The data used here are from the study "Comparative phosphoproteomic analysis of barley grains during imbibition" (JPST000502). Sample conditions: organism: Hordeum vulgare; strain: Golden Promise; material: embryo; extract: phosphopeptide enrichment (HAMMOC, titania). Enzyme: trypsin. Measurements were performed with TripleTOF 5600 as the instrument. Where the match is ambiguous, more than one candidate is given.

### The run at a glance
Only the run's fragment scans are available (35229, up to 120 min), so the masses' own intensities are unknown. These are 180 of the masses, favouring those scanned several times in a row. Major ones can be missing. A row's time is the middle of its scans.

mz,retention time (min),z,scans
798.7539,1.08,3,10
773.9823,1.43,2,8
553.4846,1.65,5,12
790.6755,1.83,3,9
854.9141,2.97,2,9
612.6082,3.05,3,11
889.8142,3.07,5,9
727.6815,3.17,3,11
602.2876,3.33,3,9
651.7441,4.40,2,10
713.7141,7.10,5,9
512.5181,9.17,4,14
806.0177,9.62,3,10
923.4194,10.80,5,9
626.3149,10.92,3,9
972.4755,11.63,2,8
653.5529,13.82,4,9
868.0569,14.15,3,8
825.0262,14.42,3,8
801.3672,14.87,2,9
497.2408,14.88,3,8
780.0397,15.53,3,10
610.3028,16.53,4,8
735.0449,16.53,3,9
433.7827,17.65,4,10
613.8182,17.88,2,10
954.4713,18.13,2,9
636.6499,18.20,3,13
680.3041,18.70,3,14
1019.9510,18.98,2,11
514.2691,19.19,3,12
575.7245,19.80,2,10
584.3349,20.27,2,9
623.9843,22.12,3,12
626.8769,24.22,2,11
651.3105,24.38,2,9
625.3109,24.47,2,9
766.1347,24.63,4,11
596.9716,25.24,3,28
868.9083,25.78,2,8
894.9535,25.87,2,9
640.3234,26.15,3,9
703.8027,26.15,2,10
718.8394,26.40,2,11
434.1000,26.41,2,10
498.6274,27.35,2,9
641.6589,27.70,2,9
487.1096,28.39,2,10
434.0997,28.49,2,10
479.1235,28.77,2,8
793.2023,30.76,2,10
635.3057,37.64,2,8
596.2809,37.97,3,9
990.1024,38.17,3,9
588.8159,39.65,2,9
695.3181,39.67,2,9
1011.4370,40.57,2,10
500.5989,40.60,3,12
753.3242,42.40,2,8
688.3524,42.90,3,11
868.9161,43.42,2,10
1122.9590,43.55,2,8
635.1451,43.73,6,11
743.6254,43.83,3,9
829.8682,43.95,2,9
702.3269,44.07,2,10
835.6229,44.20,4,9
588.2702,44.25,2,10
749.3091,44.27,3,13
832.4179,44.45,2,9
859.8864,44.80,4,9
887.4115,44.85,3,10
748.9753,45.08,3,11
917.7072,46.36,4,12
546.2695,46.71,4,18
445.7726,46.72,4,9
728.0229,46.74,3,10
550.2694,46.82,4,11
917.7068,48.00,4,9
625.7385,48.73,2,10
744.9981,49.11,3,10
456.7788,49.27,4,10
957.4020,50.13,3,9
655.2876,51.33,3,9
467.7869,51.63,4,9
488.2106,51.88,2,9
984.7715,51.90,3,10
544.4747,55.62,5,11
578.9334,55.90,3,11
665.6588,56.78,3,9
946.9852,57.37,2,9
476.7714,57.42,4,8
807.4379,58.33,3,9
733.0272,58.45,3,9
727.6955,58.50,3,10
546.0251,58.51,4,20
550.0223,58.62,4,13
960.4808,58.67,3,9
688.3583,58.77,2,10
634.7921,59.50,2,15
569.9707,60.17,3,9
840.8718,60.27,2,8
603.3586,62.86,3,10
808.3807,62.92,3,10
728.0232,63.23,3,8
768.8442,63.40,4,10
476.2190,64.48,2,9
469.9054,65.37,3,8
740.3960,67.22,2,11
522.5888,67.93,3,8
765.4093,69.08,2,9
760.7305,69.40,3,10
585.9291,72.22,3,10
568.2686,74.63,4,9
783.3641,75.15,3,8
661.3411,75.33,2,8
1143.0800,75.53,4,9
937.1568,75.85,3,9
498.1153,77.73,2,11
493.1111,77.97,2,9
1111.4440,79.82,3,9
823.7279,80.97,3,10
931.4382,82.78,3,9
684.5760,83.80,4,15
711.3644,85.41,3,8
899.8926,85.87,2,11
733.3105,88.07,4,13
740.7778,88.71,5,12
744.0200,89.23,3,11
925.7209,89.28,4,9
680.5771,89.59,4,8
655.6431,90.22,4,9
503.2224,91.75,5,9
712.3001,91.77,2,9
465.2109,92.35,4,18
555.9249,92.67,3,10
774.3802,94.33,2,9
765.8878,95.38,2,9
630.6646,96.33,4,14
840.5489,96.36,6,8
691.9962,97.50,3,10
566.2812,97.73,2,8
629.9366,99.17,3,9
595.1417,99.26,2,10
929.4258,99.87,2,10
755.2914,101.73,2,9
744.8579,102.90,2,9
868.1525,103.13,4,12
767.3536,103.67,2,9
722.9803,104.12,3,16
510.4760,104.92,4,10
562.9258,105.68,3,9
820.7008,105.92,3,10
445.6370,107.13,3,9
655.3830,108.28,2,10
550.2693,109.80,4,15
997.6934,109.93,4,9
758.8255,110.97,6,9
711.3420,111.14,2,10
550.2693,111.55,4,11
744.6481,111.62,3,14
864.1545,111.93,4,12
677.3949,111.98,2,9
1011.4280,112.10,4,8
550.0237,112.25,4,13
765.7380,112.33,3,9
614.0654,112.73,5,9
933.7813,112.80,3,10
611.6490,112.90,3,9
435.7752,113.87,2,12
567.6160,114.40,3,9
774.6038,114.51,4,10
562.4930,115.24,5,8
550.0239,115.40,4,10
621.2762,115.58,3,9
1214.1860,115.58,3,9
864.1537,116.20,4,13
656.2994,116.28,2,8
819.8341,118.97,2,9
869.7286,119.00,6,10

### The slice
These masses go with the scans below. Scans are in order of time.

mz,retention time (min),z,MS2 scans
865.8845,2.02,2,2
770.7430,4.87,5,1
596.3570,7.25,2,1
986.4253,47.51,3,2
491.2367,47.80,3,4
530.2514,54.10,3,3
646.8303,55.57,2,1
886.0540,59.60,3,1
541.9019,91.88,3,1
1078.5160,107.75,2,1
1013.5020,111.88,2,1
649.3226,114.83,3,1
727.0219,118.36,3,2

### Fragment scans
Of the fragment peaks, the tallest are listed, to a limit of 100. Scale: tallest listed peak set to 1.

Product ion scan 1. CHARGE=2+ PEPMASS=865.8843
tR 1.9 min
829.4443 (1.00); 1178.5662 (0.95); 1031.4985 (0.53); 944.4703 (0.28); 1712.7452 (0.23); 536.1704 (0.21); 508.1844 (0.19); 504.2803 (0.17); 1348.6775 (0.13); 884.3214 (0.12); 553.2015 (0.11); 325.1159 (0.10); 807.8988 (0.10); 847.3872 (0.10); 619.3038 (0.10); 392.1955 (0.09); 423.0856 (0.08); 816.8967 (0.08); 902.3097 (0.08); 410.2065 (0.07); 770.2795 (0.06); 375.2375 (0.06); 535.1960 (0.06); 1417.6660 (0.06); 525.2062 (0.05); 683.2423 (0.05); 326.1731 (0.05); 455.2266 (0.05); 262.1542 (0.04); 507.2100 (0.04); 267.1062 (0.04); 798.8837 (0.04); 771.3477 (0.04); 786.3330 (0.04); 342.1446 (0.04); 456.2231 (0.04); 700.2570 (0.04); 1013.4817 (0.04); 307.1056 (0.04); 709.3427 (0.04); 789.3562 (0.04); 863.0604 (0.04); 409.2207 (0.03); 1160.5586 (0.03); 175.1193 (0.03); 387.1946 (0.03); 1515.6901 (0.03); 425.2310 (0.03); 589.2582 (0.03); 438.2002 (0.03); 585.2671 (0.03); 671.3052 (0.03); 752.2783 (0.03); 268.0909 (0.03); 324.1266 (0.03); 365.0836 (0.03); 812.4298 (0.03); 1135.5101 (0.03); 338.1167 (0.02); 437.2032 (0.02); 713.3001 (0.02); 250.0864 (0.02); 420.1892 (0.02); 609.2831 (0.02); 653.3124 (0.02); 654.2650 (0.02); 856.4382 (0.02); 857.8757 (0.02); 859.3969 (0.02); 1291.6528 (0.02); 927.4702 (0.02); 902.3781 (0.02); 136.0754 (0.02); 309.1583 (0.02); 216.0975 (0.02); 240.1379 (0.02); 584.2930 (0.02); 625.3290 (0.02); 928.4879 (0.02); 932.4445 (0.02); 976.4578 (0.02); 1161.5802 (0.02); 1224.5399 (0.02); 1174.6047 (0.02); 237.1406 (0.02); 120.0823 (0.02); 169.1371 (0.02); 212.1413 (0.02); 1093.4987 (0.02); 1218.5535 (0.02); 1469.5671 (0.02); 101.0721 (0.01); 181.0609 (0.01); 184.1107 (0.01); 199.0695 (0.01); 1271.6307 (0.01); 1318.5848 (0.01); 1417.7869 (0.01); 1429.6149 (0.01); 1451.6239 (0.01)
Marked peaks: 175.12 [y1 +R], 262.15 [y2 +S], 375.24 [y3 +L], 504.28 [y4 +E], 619.30 [y5 +D], 829.44 [y7 +PL], 944.47 [y8 +D], 1031.50 [y9 +S], 1178.57 [y10 +F], 1291.65 [y11 +I], 1348.68 [y12 +G], 1515.69 [y13 +S(+79.97)], 216.10 [b2 +QS], 553.20 [b5 +S(+79.97)GI], 700.26 [b6 +F], 812.43 [y7-NH3], 1013.48 [y9-H2O], 1160.56 [y10-H2O], 709.34 [y13-H3PO4^2], 199.07 [b2-NH3], 365.08 [b3-H2O], 342.14 [b4-H3PO4], 423.09 [b4-NH3], 455.23 [b5-H3PO4], 535.20 [b5-H2O], 536.17 [b5-NH3], 683.24 [b6-NH3], 770.28 [b7-NH3], 884.32 [b8-H2O], 1451.62 [b13-H2O], 101.07 [a1], 525.21 [a5], 816.90 [precursor-H3PO4^2], 326.17 [internal DPL], 120.08 [imm(F)]
ID: QSS(+79.97)GIFSDPLDELSR
Confidence: secure, 98%

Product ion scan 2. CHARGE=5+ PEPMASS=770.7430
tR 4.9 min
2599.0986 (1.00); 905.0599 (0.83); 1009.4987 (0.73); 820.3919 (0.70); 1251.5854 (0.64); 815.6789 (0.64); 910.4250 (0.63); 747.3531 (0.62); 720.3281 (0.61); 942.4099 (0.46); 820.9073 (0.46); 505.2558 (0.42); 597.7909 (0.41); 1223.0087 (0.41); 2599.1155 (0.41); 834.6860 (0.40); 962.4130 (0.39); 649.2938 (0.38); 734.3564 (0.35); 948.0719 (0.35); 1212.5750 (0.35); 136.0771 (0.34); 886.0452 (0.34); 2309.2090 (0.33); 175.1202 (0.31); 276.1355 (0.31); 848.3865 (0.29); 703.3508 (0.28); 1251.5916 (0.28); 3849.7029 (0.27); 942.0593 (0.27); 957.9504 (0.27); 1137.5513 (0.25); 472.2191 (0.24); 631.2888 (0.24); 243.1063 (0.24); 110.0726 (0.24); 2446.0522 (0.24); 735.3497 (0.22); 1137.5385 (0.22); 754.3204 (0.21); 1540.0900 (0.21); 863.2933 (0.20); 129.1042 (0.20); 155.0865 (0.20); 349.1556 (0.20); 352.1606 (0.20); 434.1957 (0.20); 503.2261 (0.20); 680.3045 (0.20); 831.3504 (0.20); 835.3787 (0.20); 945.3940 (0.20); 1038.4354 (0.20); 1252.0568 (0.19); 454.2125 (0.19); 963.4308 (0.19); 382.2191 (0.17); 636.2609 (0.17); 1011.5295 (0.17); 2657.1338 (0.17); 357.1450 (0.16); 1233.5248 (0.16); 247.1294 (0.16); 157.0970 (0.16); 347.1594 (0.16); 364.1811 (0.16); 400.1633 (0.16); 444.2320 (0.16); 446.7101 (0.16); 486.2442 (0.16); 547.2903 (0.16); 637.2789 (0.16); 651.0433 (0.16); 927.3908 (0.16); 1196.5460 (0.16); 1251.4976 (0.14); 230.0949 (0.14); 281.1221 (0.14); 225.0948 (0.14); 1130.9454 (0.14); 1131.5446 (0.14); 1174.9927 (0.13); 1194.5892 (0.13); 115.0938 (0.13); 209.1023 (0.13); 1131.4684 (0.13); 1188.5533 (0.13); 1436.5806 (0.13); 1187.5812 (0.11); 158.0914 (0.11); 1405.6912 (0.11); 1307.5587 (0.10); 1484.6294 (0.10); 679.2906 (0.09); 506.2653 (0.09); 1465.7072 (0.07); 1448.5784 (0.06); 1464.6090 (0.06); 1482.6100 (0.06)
Marked peaks: 175.12 [y1 +R], 434.20 [y4 +SGD], 649.29 [y6 +QS], 720.33 [y7 +A], 848.39 [y8 +Q], 962.41 [y9 +N], 1212.58 [y11 +LH], 820.39 [y15^2], 754.32 [y20^3], 1223.01 [y22^2 +PS], 815.68 [y22^3], 834.69 [y23^3 +G], 2599.10 [y24 +P], 886.05 [y25^3 +G], 905.06 [y26^3 +G], 276.14 [b2 +M(+15.99)K], 747.35 [b6], 910.43 [b7 +Y], 1009.50 [b8 +V], 505.26 [b8^2], 1137.54 [b9 +Q], 597.79 [b10^2 +G], 1251.59 [b11 +G], 963.43 [b26^3], 158.09 [y1-NH3], 503.23 [y5-H2O], 631.29 [y6-H2O], 352.16 [y7-NH3^2], 831.35 [y8-NH3], 945.39 [y9-NH3], 1465.71 [y13-H2O], 446.71 [b7-H2O^2], 1187.58 [b11-CH4SO], 1174.99 [b22-H2O^2], 3849.70 [precursor], 157.10 [internal GV], 472.22 [internal PC(+57.02)LT], 734.36 [internal PC(+57.02)LTYV], 110.07 [imm(H)], 136.08 [imm(Y)]
ID: M(+15.99)KPC(+57.02)LTYVQGGPGPSGEC(+57.02)C(+57.02)N(+0.98)GVRDLHNQAQSSGDR
Confidence: probable, 90%

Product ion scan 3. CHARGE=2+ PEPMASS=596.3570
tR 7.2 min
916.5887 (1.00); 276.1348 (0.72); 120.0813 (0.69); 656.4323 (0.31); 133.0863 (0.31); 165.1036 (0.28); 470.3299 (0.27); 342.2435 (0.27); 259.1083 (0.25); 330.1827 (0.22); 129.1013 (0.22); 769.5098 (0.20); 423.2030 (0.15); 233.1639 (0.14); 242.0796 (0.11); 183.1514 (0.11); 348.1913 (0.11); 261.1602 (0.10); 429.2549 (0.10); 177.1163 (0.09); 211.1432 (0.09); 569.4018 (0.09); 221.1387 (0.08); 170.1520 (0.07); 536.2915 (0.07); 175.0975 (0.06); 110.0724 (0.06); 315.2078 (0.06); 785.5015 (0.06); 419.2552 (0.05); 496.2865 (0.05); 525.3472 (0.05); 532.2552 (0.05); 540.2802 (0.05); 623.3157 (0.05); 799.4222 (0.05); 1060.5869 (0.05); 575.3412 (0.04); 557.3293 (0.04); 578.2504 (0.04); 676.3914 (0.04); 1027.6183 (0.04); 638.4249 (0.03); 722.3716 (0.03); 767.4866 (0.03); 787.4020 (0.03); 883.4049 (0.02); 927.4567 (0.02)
Marked peaks: 342.24 [y3 +PLL], 470.33 [y4 +K], 569.40 [y5 +V], 656.43 [y6 +S], 769.51 [y7 +L], 916.59 [y8 +F], 276.13 [b2 +FQ], 423.20 [b3 +F], 536.29 [b4 +L], 623.32 [b5 +S], 638.42 [y6-H2O], 1027.62 [y9-NH3], 259.11 [b2-NH3], 211.14 [internal PL], 233.16 [internal FL-CO], 261.16 [internal FL], 330.18 [internal FLS-H2O], 348.19 [internal FLS], 120.08 [imm(F)]
ID: FQFLSVKPLL
Confidence: probable, 90%

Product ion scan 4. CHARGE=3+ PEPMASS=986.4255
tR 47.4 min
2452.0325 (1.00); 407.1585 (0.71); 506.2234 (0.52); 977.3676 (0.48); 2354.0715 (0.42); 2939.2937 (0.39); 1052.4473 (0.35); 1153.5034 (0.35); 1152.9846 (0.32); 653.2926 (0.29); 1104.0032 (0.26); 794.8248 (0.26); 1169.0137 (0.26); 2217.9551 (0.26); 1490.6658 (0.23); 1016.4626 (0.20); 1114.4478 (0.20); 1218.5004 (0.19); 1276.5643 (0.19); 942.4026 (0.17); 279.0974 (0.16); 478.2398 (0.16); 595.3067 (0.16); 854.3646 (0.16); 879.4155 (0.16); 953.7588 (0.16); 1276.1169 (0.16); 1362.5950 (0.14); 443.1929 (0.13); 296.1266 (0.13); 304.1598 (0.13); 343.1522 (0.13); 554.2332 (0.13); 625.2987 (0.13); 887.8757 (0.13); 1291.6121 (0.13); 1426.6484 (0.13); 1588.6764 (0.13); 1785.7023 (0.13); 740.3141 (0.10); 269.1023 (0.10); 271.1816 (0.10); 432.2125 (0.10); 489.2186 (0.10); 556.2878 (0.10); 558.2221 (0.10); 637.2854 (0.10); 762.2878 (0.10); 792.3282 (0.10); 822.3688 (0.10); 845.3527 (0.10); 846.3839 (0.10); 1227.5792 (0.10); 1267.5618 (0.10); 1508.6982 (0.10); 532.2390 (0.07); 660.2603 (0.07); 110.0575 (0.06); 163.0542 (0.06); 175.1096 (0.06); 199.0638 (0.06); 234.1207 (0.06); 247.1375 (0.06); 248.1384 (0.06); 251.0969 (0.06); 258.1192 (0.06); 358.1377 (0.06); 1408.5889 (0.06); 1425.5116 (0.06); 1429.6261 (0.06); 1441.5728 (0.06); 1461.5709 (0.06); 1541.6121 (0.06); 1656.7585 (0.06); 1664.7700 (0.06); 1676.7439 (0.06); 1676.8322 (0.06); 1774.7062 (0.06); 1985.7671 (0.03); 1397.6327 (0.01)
Marked peaks: 304.16 [y2 +ER], 432.21 [y3 +Q], 762.29 [y5 +S(+79.97)Y], 977.37 [y7 +SQ], 1114.45 [y8 +H], 1588.68 [y13], 794.82 [y13^2], 887.88 [y15^2 +SV], 1052.45 [y18^2 +SNQ], 2217.96 [y19 +N], 1152.98 [y20^2 +S], 2452.03 [y21 +F], 279.10 [b2 +YD], 407.16 [b3 +Q], 506.22 [b4 +V], 653.29 [b5 +F], 740.31 [b6 +S], 854.36 [b7 +N], 1426.65 [b13], 1016.46 [y8-H3PO4], 1362.60 [y11-H3PO4], 1490.67 [y13-H3PO4], 1104.00 [y20-H3PO4^2], 2354.07 [y21-H3PO4], 1267.56 [y22-NH3^2], 1408.59 [b13-H2O], 625.30 [a5], 953.76 [precursor-H3PO4^3]
ID: YDQVFSNSNQSVGAAFQHSQS(+79.97)YQER
Confidence: probable, 95%

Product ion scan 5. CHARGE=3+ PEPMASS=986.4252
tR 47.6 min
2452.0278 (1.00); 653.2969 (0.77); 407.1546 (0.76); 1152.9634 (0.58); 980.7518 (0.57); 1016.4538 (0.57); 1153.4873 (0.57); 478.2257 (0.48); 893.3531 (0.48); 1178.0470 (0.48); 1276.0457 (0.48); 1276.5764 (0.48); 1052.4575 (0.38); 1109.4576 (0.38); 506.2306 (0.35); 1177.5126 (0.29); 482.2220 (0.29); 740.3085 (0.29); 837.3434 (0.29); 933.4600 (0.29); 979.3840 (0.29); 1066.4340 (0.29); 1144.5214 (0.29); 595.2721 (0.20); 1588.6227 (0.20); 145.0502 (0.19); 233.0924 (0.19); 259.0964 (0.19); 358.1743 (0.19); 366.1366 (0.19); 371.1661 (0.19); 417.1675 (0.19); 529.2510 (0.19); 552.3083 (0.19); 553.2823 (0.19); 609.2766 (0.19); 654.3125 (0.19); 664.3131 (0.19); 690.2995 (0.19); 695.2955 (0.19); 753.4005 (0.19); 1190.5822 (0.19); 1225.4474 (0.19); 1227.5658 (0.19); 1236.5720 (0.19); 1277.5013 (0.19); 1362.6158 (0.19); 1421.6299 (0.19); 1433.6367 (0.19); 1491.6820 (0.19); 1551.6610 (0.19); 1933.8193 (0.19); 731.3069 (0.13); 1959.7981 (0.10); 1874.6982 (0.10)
The same precursor as scan 4 and at about the same time. The peaks in common include scan 4's b3, b4, b5, y18^2, y20^2 and y21.
Marked peaks: 595.27 [y4], 695.30 [y10^2], 1588.62 [y13 +GAA], 1052.46 [y18^2], 1109.46 [y19^2 +N], 1152.96 [y20^2 +S], 2452.03 [y21 +F], 1276.05 [y22^2 +V], 407.15 [b3 +YDQ], 506.23 [b4 +V], 653.30 [b5 +F], 664.31 [y5-H3PO4], 1016.45 [y8-H3PO4], 1144.52 [y9-H3PO4], 1225.45 [y9-NH3], 1362.62 [y11-H3PO4], 1433.64 [y12-H3PO4], 1177.51 [y21-H3PO4^2], 837.34 [b7-NH3], 1551.66 [b15-NH3], 478.23 [a4], 980.75 [precursor-NH3^3]
ID: YDQVFSNSNQSVGAAFQHSQS(+79.97)YQER
Confidence: favoured, 75%
Also possible: YDQVFSNSNQSVGAAFQHS(+79.97)QSYQER (outside chance, 20%)

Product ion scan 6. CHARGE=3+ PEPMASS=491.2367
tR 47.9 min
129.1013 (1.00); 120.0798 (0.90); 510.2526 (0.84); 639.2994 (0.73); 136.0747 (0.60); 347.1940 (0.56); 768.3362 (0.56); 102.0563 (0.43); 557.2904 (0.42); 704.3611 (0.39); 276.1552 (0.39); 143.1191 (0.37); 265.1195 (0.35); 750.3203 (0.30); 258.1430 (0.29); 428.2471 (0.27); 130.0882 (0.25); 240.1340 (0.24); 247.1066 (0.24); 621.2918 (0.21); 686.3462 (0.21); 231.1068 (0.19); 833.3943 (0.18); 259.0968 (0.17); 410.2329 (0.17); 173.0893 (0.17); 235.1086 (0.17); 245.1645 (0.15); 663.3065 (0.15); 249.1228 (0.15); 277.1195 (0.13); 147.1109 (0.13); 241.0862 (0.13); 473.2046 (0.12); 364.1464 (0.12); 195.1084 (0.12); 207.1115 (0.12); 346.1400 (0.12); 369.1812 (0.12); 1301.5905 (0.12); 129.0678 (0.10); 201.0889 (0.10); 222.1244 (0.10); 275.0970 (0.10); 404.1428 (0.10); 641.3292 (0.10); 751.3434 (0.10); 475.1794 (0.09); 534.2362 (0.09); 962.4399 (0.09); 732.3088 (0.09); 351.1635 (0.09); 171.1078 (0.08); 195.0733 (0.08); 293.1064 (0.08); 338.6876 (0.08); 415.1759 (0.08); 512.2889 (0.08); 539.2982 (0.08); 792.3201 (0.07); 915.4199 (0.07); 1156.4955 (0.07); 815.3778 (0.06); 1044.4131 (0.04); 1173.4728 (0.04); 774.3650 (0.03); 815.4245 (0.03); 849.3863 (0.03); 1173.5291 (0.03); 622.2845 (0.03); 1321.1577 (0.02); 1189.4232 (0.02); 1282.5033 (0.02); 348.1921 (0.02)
Marked peaks: 147.11 [y1 +K], 276.16 [y2 +E], 347.19 [y3 +A], 510.25 [y4 +Y], 639.30 [y5 +E], 768.34 [y6 +E], 915.42 [y7 +F], 1173.47 [y9 +EE], 1301.59 [y10 +K], 428.25 [b4], 557.29 [b5 +E], 704.36 [b6 +F], 833.39 [b7 +E], 962.44 [b8 +E], 663.31 [b11^2 +YAE], 129.10 [y1-H2O], 130.09 [y1-NH3], 258.14 [y2-H2O], 621.29 [y5-H2O], 750.32 [y6-H2O], 410.23 [b4-H2O], 686.35 [b6-H2O], 815.38 [b7-H2O], 473.20 [b8-NH3^2], 143.12 [a2], 207.11 [internal YA-CO], 235.11 [internal YA], 249.12 [internal EF-CO], 277.12 [internal EF], 346.14 [internal EYA-H2O], 364.15 [internal EYA], 120.08 [imm(F)], 136.07 [imm(Y)]
ID: GLKEEFEEYAEK
Confidence: secure, 99%

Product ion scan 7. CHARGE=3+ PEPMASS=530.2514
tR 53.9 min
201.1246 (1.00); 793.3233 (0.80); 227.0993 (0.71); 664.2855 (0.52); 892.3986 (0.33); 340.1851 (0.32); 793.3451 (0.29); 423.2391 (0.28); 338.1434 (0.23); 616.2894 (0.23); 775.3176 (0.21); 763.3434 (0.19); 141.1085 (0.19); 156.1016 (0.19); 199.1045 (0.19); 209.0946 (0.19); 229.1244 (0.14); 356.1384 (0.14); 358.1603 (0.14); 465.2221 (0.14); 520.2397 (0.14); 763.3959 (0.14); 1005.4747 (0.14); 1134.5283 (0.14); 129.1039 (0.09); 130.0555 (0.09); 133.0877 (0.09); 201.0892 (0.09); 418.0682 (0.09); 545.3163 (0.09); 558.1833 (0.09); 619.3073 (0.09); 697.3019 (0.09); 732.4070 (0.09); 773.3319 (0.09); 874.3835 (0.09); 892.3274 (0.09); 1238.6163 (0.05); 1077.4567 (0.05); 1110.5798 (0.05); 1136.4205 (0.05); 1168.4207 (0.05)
Marked peaks: 793.32 [y4], 892.40 [y5 +V], 1005.47 [y6 +I], 1134.53 [y7 +E], 616.29 [y8^2 +P], 358.16 [b3 +DIE], 775.32 [y4-H2O], 201.12 [a2], 340.19 [internal IEP]
ID: DIEPEIVPLC(+305.07)R
Confidence: probable, 85%

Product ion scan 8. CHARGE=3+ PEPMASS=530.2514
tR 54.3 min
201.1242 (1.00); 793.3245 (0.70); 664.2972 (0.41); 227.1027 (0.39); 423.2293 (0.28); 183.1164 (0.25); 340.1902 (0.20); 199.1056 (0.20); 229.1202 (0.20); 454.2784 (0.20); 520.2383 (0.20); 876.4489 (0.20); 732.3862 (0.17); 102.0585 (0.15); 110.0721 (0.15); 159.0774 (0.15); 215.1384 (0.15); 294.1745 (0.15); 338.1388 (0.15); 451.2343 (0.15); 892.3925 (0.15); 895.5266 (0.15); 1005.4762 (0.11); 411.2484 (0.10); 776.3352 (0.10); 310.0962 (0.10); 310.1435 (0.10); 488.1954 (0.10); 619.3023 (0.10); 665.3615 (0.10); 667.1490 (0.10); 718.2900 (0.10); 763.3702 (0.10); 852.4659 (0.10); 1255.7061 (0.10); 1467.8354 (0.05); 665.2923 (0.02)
Marked peaks: 793.32 [y4], 892.39 [y5 +V], 1005.48 [y6 +I], 229.12 [b2 +DI], 201.12 [a2], 718.29 [internal VPLC(+305.07)]
ID: DIEPEIVPLC(+305.07)R
Confidence: outside chance, 35%

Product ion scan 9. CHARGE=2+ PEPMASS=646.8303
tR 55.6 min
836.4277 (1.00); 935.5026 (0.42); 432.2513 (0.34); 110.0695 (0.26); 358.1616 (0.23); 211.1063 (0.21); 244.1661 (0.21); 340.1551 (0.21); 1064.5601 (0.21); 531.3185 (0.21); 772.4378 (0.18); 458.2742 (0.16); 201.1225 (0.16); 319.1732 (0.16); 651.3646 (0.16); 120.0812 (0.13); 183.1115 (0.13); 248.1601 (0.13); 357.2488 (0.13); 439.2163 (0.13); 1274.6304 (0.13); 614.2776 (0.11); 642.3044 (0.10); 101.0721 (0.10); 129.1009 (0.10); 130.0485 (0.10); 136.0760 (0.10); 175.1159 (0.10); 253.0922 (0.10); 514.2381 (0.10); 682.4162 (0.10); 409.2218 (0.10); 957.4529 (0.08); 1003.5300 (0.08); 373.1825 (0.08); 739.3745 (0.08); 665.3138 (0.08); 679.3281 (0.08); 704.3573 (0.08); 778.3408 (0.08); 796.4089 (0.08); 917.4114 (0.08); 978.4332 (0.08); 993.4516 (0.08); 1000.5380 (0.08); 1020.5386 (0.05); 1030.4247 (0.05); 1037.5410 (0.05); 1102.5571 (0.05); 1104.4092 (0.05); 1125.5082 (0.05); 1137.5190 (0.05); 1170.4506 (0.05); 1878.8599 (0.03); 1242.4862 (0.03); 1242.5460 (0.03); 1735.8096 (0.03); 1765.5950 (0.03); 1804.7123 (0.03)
Marked peaks: 244.17 [y2 +PK], 357.25 [y3 +L], 651.36 [y5 +FM(+15.99)], 836.43 [y7 +GQ], 935.50 [y8 +V], 1064.56 [y9 +E], 358.16 [b3 +EVE], 642.30 [b6 +VGQ], 129.10 [y1-H2O], 772.44 [y7-CH4SO], 211.11 [b2-H2O], 340.16 [b3-H2O], 439.22 [b4-H2O], 201.12 [a2], 101.07 [imm(Q)], 120.08 [imm(F)]
ID: EVEVGQFM(+15.99)LPK
Confidence: secure, 99%

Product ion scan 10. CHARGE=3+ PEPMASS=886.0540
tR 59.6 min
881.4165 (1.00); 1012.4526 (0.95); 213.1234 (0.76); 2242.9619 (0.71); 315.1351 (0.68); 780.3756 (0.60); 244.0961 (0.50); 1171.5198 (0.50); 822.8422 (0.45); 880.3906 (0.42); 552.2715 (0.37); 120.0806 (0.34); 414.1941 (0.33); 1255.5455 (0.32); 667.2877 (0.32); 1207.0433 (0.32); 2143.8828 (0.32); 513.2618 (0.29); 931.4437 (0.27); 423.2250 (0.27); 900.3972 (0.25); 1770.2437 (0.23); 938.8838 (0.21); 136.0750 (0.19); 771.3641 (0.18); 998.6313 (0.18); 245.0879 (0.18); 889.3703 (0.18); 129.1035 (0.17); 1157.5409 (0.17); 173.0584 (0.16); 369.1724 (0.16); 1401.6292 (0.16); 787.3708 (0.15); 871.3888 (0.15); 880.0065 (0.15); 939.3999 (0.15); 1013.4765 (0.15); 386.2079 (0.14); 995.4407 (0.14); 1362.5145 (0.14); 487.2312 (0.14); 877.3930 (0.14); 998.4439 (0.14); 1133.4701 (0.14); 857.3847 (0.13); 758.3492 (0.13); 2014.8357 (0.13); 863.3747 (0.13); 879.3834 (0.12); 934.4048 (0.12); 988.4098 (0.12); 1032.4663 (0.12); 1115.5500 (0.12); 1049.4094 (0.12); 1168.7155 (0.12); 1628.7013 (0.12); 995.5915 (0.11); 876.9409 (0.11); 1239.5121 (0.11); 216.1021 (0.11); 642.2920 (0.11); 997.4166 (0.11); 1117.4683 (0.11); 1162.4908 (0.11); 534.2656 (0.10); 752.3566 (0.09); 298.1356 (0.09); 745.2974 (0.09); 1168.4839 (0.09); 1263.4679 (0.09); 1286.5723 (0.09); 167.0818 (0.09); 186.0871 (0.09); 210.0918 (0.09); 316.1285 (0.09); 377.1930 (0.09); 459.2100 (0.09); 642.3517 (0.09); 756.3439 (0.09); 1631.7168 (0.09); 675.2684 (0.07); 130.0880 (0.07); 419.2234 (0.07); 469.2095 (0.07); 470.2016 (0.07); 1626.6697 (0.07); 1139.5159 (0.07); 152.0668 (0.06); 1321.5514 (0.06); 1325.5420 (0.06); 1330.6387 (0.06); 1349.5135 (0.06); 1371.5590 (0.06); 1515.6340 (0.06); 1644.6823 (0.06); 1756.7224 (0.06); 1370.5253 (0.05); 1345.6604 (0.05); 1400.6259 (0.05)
Marked peaks: 423.23 [y3 +FEK], 552.27 [y4 +E], 667.29 [y5 +D], 780.38 [y6 +L], 881.42 [y7 +T], 1012.45 [y8 +M], 1255.55 [y10 +NE], 2014.84 [y16], 2143.88 [y17 +E], 2242.96 [y18 +V], 1171.52 [y19^2 +V], 1207.04 [y20^2 +A], 173.06 [b2 +DG], 244.10 [b3 +A], 315.14 [b4 +A], 414.19 [b5 +V], 513.26 [b6 +V], 771.36 [b8 +EE], 900.40 [b9 +E], 1157.54 [b11 +KE], 1286.57 [b12 +E], 1401.63 [b13 +D], 1515.63 [b14 +N], 1644.68 [b15 +E], 822.84 [b15^2], 938.88 [b17^2 +MT], 995.44 [b18^2 +L], 1117.47 [b20^2 +DE], 129.10 [y1-H2O], 130.09 [y1-NH3], 534.27 [y4-H2O], 934.40 [y15-H2O^2], 1162.49 [y19-H2O^2], 1139.52 [b11-H2O], 1626.67 [b15-H2O], 216.10 [a3], 880.39 [precursor-NH3^3], 459.21 [internal TLDE], 120.08 [imm(F)]
ID: DGAAVVEEEKEEDNEMTLDEFEK
Confidence: secure, 99%

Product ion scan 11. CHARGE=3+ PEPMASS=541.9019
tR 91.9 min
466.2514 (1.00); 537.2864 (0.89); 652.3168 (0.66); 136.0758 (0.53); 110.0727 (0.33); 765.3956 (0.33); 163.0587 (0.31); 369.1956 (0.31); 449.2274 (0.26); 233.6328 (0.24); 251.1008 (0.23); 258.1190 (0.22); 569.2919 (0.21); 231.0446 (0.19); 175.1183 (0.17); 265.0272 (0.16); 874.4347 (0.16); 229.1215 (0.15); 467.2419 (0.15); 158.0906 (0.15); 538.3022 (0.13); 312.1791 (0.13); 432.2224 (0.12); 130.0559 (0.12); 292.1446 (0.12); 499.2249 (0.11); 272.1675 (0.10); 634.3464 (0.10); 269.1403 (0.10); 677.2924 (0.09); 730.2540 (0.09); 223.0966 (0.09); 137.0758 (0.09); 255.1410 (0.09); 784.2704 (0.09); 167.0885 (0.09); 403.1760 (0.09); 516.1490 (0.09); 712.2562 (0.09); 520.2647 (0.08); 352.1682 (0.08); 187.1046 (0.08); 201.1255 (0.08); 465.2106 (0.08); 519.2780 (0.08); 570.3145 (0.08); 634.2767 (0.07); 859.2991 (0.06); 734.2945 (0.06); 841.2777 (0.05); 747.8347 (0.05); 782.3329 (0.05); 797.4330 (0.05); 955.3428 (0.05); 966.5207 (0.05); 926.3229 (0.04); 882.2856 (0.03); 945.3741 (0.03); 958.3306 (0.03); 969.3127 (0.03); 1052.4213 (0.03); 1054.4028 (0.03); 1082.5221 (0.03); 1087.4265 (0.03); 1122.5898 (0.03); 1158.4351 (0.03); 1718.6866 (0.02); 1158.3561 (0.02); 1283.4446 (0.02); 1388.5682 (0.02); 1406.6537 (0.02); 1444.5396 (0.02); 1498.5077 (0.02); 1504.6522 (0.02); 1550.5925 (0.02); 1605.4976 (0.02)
Marked peaks: 175.12 [y1 +R], 312.18 [y2 +H], 369.20 [y3 +G], 466.25 [y4 +P], 233.63 [y4^2], 537.29 [y5 +A], 652.32 [y6 +D], 765.40 [y7 +I], 251.10 [b2 +YS], 859.30 [b5 +C(+305.07)TV], 1087.43 [b7 +ID], 1158.44 [b8 +A], 158.09 [y1-NH3], 352.17 [y3-NH3], 449.23 [y4-NH3], 520.26 [y5-NH3], 841.28 [b5-H2O], 110.07 [imm(H)], 136.08 [imm(Y)]
ID: YSC(+305.07)TVIDAPGHR
Confidence: probable, 85%

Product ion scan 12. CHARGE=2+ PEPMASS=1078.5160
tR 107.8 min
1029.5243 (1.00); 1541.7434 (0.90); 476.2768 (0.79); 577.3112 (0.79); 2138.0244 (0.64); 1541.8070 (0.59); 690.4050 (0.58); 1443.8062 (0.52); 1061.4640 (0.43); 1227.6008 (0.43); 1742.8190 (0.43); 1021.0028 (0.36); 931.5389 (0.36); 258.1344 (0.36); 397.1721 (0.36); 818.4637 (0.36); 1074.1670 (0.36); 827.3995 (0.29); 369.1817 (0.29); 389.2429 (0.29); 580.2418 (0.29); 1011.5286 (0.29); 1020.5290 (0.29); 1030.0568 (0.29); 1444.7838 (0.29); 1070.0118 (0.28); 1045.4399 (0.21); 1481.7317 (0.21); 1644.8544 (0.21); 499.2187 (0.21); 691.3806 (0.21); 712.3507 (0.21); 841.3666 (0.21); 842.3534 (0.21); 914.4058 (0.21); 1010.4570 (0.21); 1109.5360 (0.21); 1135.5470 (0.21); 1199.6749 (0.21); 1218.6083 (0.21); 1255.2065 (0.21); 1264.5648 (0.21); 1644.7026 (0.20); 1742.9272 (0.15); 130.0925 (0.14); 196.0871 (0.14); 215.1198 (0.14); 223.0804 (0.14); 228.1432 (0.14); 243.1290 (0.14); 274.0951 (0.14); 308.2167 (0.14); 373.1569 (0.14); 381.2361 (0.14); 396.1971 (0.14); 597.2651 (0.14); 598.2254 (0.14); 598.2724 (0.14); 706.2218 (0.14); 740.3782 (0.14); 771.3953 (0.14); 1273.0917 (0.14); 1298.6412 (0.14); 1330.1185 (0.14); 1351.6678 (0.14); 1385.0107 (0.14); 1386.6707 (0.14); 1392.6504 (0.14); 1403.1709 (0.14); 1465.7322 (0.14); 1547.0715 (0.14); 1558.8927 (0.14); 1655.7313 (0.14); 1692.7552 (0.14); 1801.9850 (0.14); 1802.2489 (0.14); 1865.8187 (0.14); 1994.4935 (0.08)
Marked peaks: 389.24 [y3 +LEK], 476.28 [y4 +S], 577.31 [y5 +T], 690.41 [y6 +L], 818.46 [y7 +Q], 931.54 [y8 +I], 1541.74 [y13], 771.40 [y13^2], 1742.82 [y15 +SN], 1199.67 [y11-H3PO4], 1443.81 [y13-H3PO4], 1644.85 [y15-H3PO4], 397.17 [b4-NH3], 597.27 [b6-H2O], 842.35 [b8-NH3], 1481.73 [b14-H3PO4], 1029.52 [precursor-H3PO4^2], 1070.01 [precursor-NH3^2]
ID: QEGVSNPFAS(+79.97)QIQLTSLEK
Confidence: secure, 99%

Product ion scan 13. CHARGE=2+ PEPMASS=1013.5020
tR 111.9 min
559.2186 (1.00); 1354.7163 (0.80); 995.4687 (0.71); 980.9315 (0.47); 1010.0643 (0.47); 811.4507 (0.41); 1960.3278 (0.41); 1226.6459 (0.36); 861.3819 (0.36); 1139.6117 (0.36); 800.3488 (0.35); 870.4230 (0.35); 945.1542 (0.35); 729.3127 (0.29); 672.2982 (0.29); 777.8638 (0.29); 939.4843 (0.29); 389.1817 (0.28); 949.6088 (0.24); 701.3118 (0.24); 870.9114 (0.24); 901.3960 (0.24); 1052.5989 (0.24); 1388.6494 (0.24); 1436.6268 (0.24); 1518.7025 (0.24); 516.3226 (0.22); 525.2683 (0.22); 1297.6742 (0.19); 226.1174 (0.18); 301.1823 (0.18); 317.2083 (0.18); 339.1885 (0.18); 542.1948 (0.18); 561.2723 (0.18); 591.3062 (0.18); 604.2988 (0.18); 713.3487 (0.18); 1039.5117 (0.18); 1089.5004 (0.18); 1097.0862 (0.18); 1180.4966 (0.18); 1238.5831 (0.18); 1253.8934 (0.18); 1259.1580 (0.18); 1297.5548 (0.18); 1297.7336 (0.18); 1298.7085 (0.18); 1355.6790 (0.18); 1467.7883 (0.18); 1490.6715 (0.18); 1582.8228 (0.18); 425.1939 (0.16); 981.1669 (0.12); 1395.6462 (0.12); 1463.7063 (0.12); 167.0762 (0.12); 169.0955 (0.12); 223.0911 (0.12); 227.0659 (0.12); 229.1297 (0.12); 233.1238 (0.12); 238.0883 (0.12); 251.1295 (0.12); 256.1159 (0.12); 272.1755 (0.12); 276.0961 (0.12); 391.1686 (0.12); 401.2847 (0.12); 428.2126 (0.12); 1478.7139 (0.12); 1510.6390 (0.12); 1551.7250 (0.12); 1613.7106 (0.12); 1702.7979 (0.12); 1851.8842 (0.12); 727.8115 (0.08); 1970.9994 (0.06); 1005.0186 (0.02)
Marked peaks: 401.28 [y3 +LLR], 516.32 [y4 +D], 811.45 [y7 +SAH], 939.48 [y8 +Q], 1052.60 [y9 +L], 1139.61 [y10 +S], 1226.65 [y11 +S], 1297.67 [y12 +A], 1354.72 [y13 +G], 1467.79 [y14 +L], 1582.82 [y15 +D], 559.22 [b5], 672.30 [b6 +L], 729.31 [b7 +G], 800.35 [b8 +A], 1851.88 [b18], 542.19 [b5-NH3], 861.38 [b17-NH3^2]
ID: (-17.03)-QGFQDLGASSLQSAHDLLR
Confidence: secure, 99%

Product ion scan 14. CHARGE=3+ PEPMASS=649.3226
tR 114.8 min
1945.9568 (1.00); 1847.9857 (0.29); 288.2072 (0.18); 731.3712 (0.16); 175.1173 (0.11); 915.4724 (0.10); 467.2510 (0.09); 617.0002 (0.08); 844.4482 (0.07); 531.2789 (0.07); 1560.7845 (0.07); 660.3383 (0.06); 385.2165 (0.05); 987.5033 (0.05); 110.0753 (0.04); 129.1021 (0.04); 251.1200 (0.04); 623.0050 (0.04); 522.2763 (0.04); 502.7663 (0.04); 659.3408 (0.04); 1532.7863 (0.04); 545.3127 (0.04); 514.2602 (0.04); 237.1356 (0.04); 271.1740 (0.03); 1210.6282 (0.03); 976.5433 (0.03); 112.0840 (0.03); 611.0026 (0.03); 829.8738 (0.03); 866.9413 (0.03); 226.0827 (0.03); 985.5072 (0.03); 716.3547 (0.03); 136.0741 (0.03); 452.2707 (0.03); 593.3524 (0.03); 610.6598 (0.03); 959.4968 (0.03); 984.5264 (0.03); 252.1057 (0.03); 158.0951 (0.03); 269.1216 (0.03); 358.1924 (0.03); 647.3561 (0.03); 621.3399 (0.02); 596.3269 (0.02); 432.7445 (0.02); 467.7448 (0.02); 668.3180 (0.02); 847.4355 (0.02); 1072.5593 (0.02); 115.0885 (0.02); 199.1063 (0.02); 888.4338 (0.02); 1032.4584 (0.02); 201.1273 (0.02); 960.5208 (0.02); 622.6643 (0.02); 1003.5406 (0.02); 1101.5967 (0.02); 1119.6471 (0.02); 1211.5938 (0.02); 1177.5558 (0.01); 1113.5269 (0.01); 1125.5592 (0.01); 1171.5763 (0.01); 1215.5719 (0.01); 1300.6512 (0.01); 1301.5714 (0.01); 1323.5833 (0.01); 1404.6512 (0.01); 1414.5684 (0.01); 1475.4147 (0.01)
Marked peaks: 175.12 [y1 +R], 288.21 [y2 +I], 531.28 [y4 +NE], 660.34 [y5 +E], 731.37 [y6 +A], 844.45 [y7 +I], 915.47 [y8 +A], 385.22 [b3 +VER], 432.74 [b7^2], 1215.57 [b10 +S(+79.97)AI], 829.87 [b14^2], 158.10 [y1-NH3], 271.17 [y2-NH3], 514.26 [y4-NH3], 984.53 [y9-H3PO4], 1113.53 [y10-H3PO4], 1210.63 [y11-H3PO4], 621.34 [b5-NH3], 847.44 [b7-NH3], 467.25 [b8-H3PO4^2], 502.77 [b9-H3PO4^2], 659.34 [b12-H3PO4^2], 716.35 [b13-H3PO4^2], 1560.78 [b14-H3PO4], 201.13 [a2]
ID: VERPRPES(+79.97)AIAENEIR
Confidence: secure, 99%

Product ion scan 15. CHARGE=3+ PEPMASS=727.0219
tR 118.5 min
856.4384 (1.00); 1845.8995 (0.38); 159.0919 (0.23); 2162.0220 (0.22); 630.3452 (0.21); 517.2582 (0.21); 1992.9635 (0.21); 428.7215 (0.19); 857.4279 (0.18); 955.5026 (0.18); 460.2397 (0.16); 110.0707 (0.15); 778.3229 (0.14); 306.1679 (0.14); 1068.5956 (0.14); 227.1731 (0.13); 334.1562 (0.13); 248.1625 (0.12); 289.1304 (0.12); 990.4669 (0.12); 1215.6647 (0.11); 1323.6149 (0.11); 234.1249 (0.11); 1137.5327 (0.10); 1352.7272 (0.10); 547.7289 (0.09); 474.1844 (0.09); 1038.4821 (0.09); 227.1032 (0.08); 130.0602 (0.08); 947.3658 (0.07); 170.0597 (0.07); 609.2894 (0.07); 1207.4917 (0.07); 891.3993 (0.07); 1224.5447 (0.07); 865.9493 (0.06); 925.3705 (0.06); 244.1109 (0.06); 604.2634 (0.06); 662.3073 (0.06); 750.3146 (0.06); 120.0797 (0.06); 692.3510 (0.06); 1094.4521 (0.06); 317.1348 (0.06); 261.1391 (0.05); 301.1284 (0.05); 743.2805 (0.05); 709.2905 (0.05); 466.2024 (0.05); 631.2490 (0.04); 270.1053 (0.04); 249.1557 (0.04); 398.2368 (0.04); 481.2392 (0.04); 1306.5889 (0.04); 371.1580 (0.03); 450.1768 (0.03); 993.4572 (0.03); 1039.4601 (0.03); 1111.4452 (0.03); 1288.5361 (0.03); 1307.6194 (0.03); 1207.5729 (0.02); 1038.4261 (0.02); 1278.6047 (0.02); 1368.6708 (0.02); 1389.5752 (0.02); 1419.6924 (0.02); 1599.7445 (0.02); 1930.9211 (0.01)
Marked peaks: 248.16 [y2 +TK], 460.24 [y4 +PD], 517.26 [y5 +G], 630.35 [y6 +L], 856.44 [y8 +PE], 428.72 [y8^2], 955.50 [y9 +V], 1068.60 [y10 +I], 1215.66 [y11 +F], 1352.73 [y12 +H], 865.95 [y15^2 +TNY], 1845.90 [y16 +D], 1992.96 [y17 +F], 334.16 [b2 +WF], 1111.45 [b8], 1224.54 [b9 +I], 1323.61 [b10 +V], 662.31 [b10^2], 857.43 [y15-NH3^2], 947.37 [b7-NH3], 474.18 [b7-NH3^2], 1094.45 [b8-NH3], 547.73 [b8-NH3^2], 604.26 [b9-NH3^2], 1306.59 [b10-NH3], 227.10 [internal PE], 301.13 [internal YH], 371.16 [internal GPDT], 609.29 [internal PELGPD], 110.07 [imm(H)], 120.08 [imm(F)], 159.09 [imm(W)]
ID: WFDTNYHFIVPELGPDTK
Confidence: secure, 99%

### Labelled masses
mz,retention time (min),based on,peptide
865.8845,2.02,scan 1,QSS(+79.97)GIFSDPLDELSR
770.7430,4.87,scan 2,M(+15.99)KPC(+57.02)LTYVQGGPGPSGEC(+57.02)C(+57.02)N(+0.98)GVRDLHNQAQSSGDR
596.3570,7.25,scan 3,FQFLSVKPLL
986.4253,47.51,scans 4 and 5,YDQVFSNSNQSVGAAFQHSQS(+79.97)YQER
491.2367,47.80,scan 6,GLKEEFEEYAEK
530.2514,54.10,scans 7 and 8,DIEPEIVPLC(+305.07)R
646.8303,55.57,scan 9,EVEVGQFM(+15.99)LPK
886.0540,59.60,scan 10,DGAAVVEEEKEEDNEMTLDEFEK
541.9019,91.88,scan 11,YSC(+305.07)TVIDAPGHR
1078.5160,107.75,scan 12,QEGVSNPFAS(+79.97)QIQLTSLEK
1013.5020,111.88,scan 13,(-17.03)-QGFQDLGASSLQSAHDLLR
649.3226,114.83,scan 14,VERPRPES(+79.97)AIAENEIR
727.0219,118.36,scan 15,WFDTNYHFIVPELGPDTK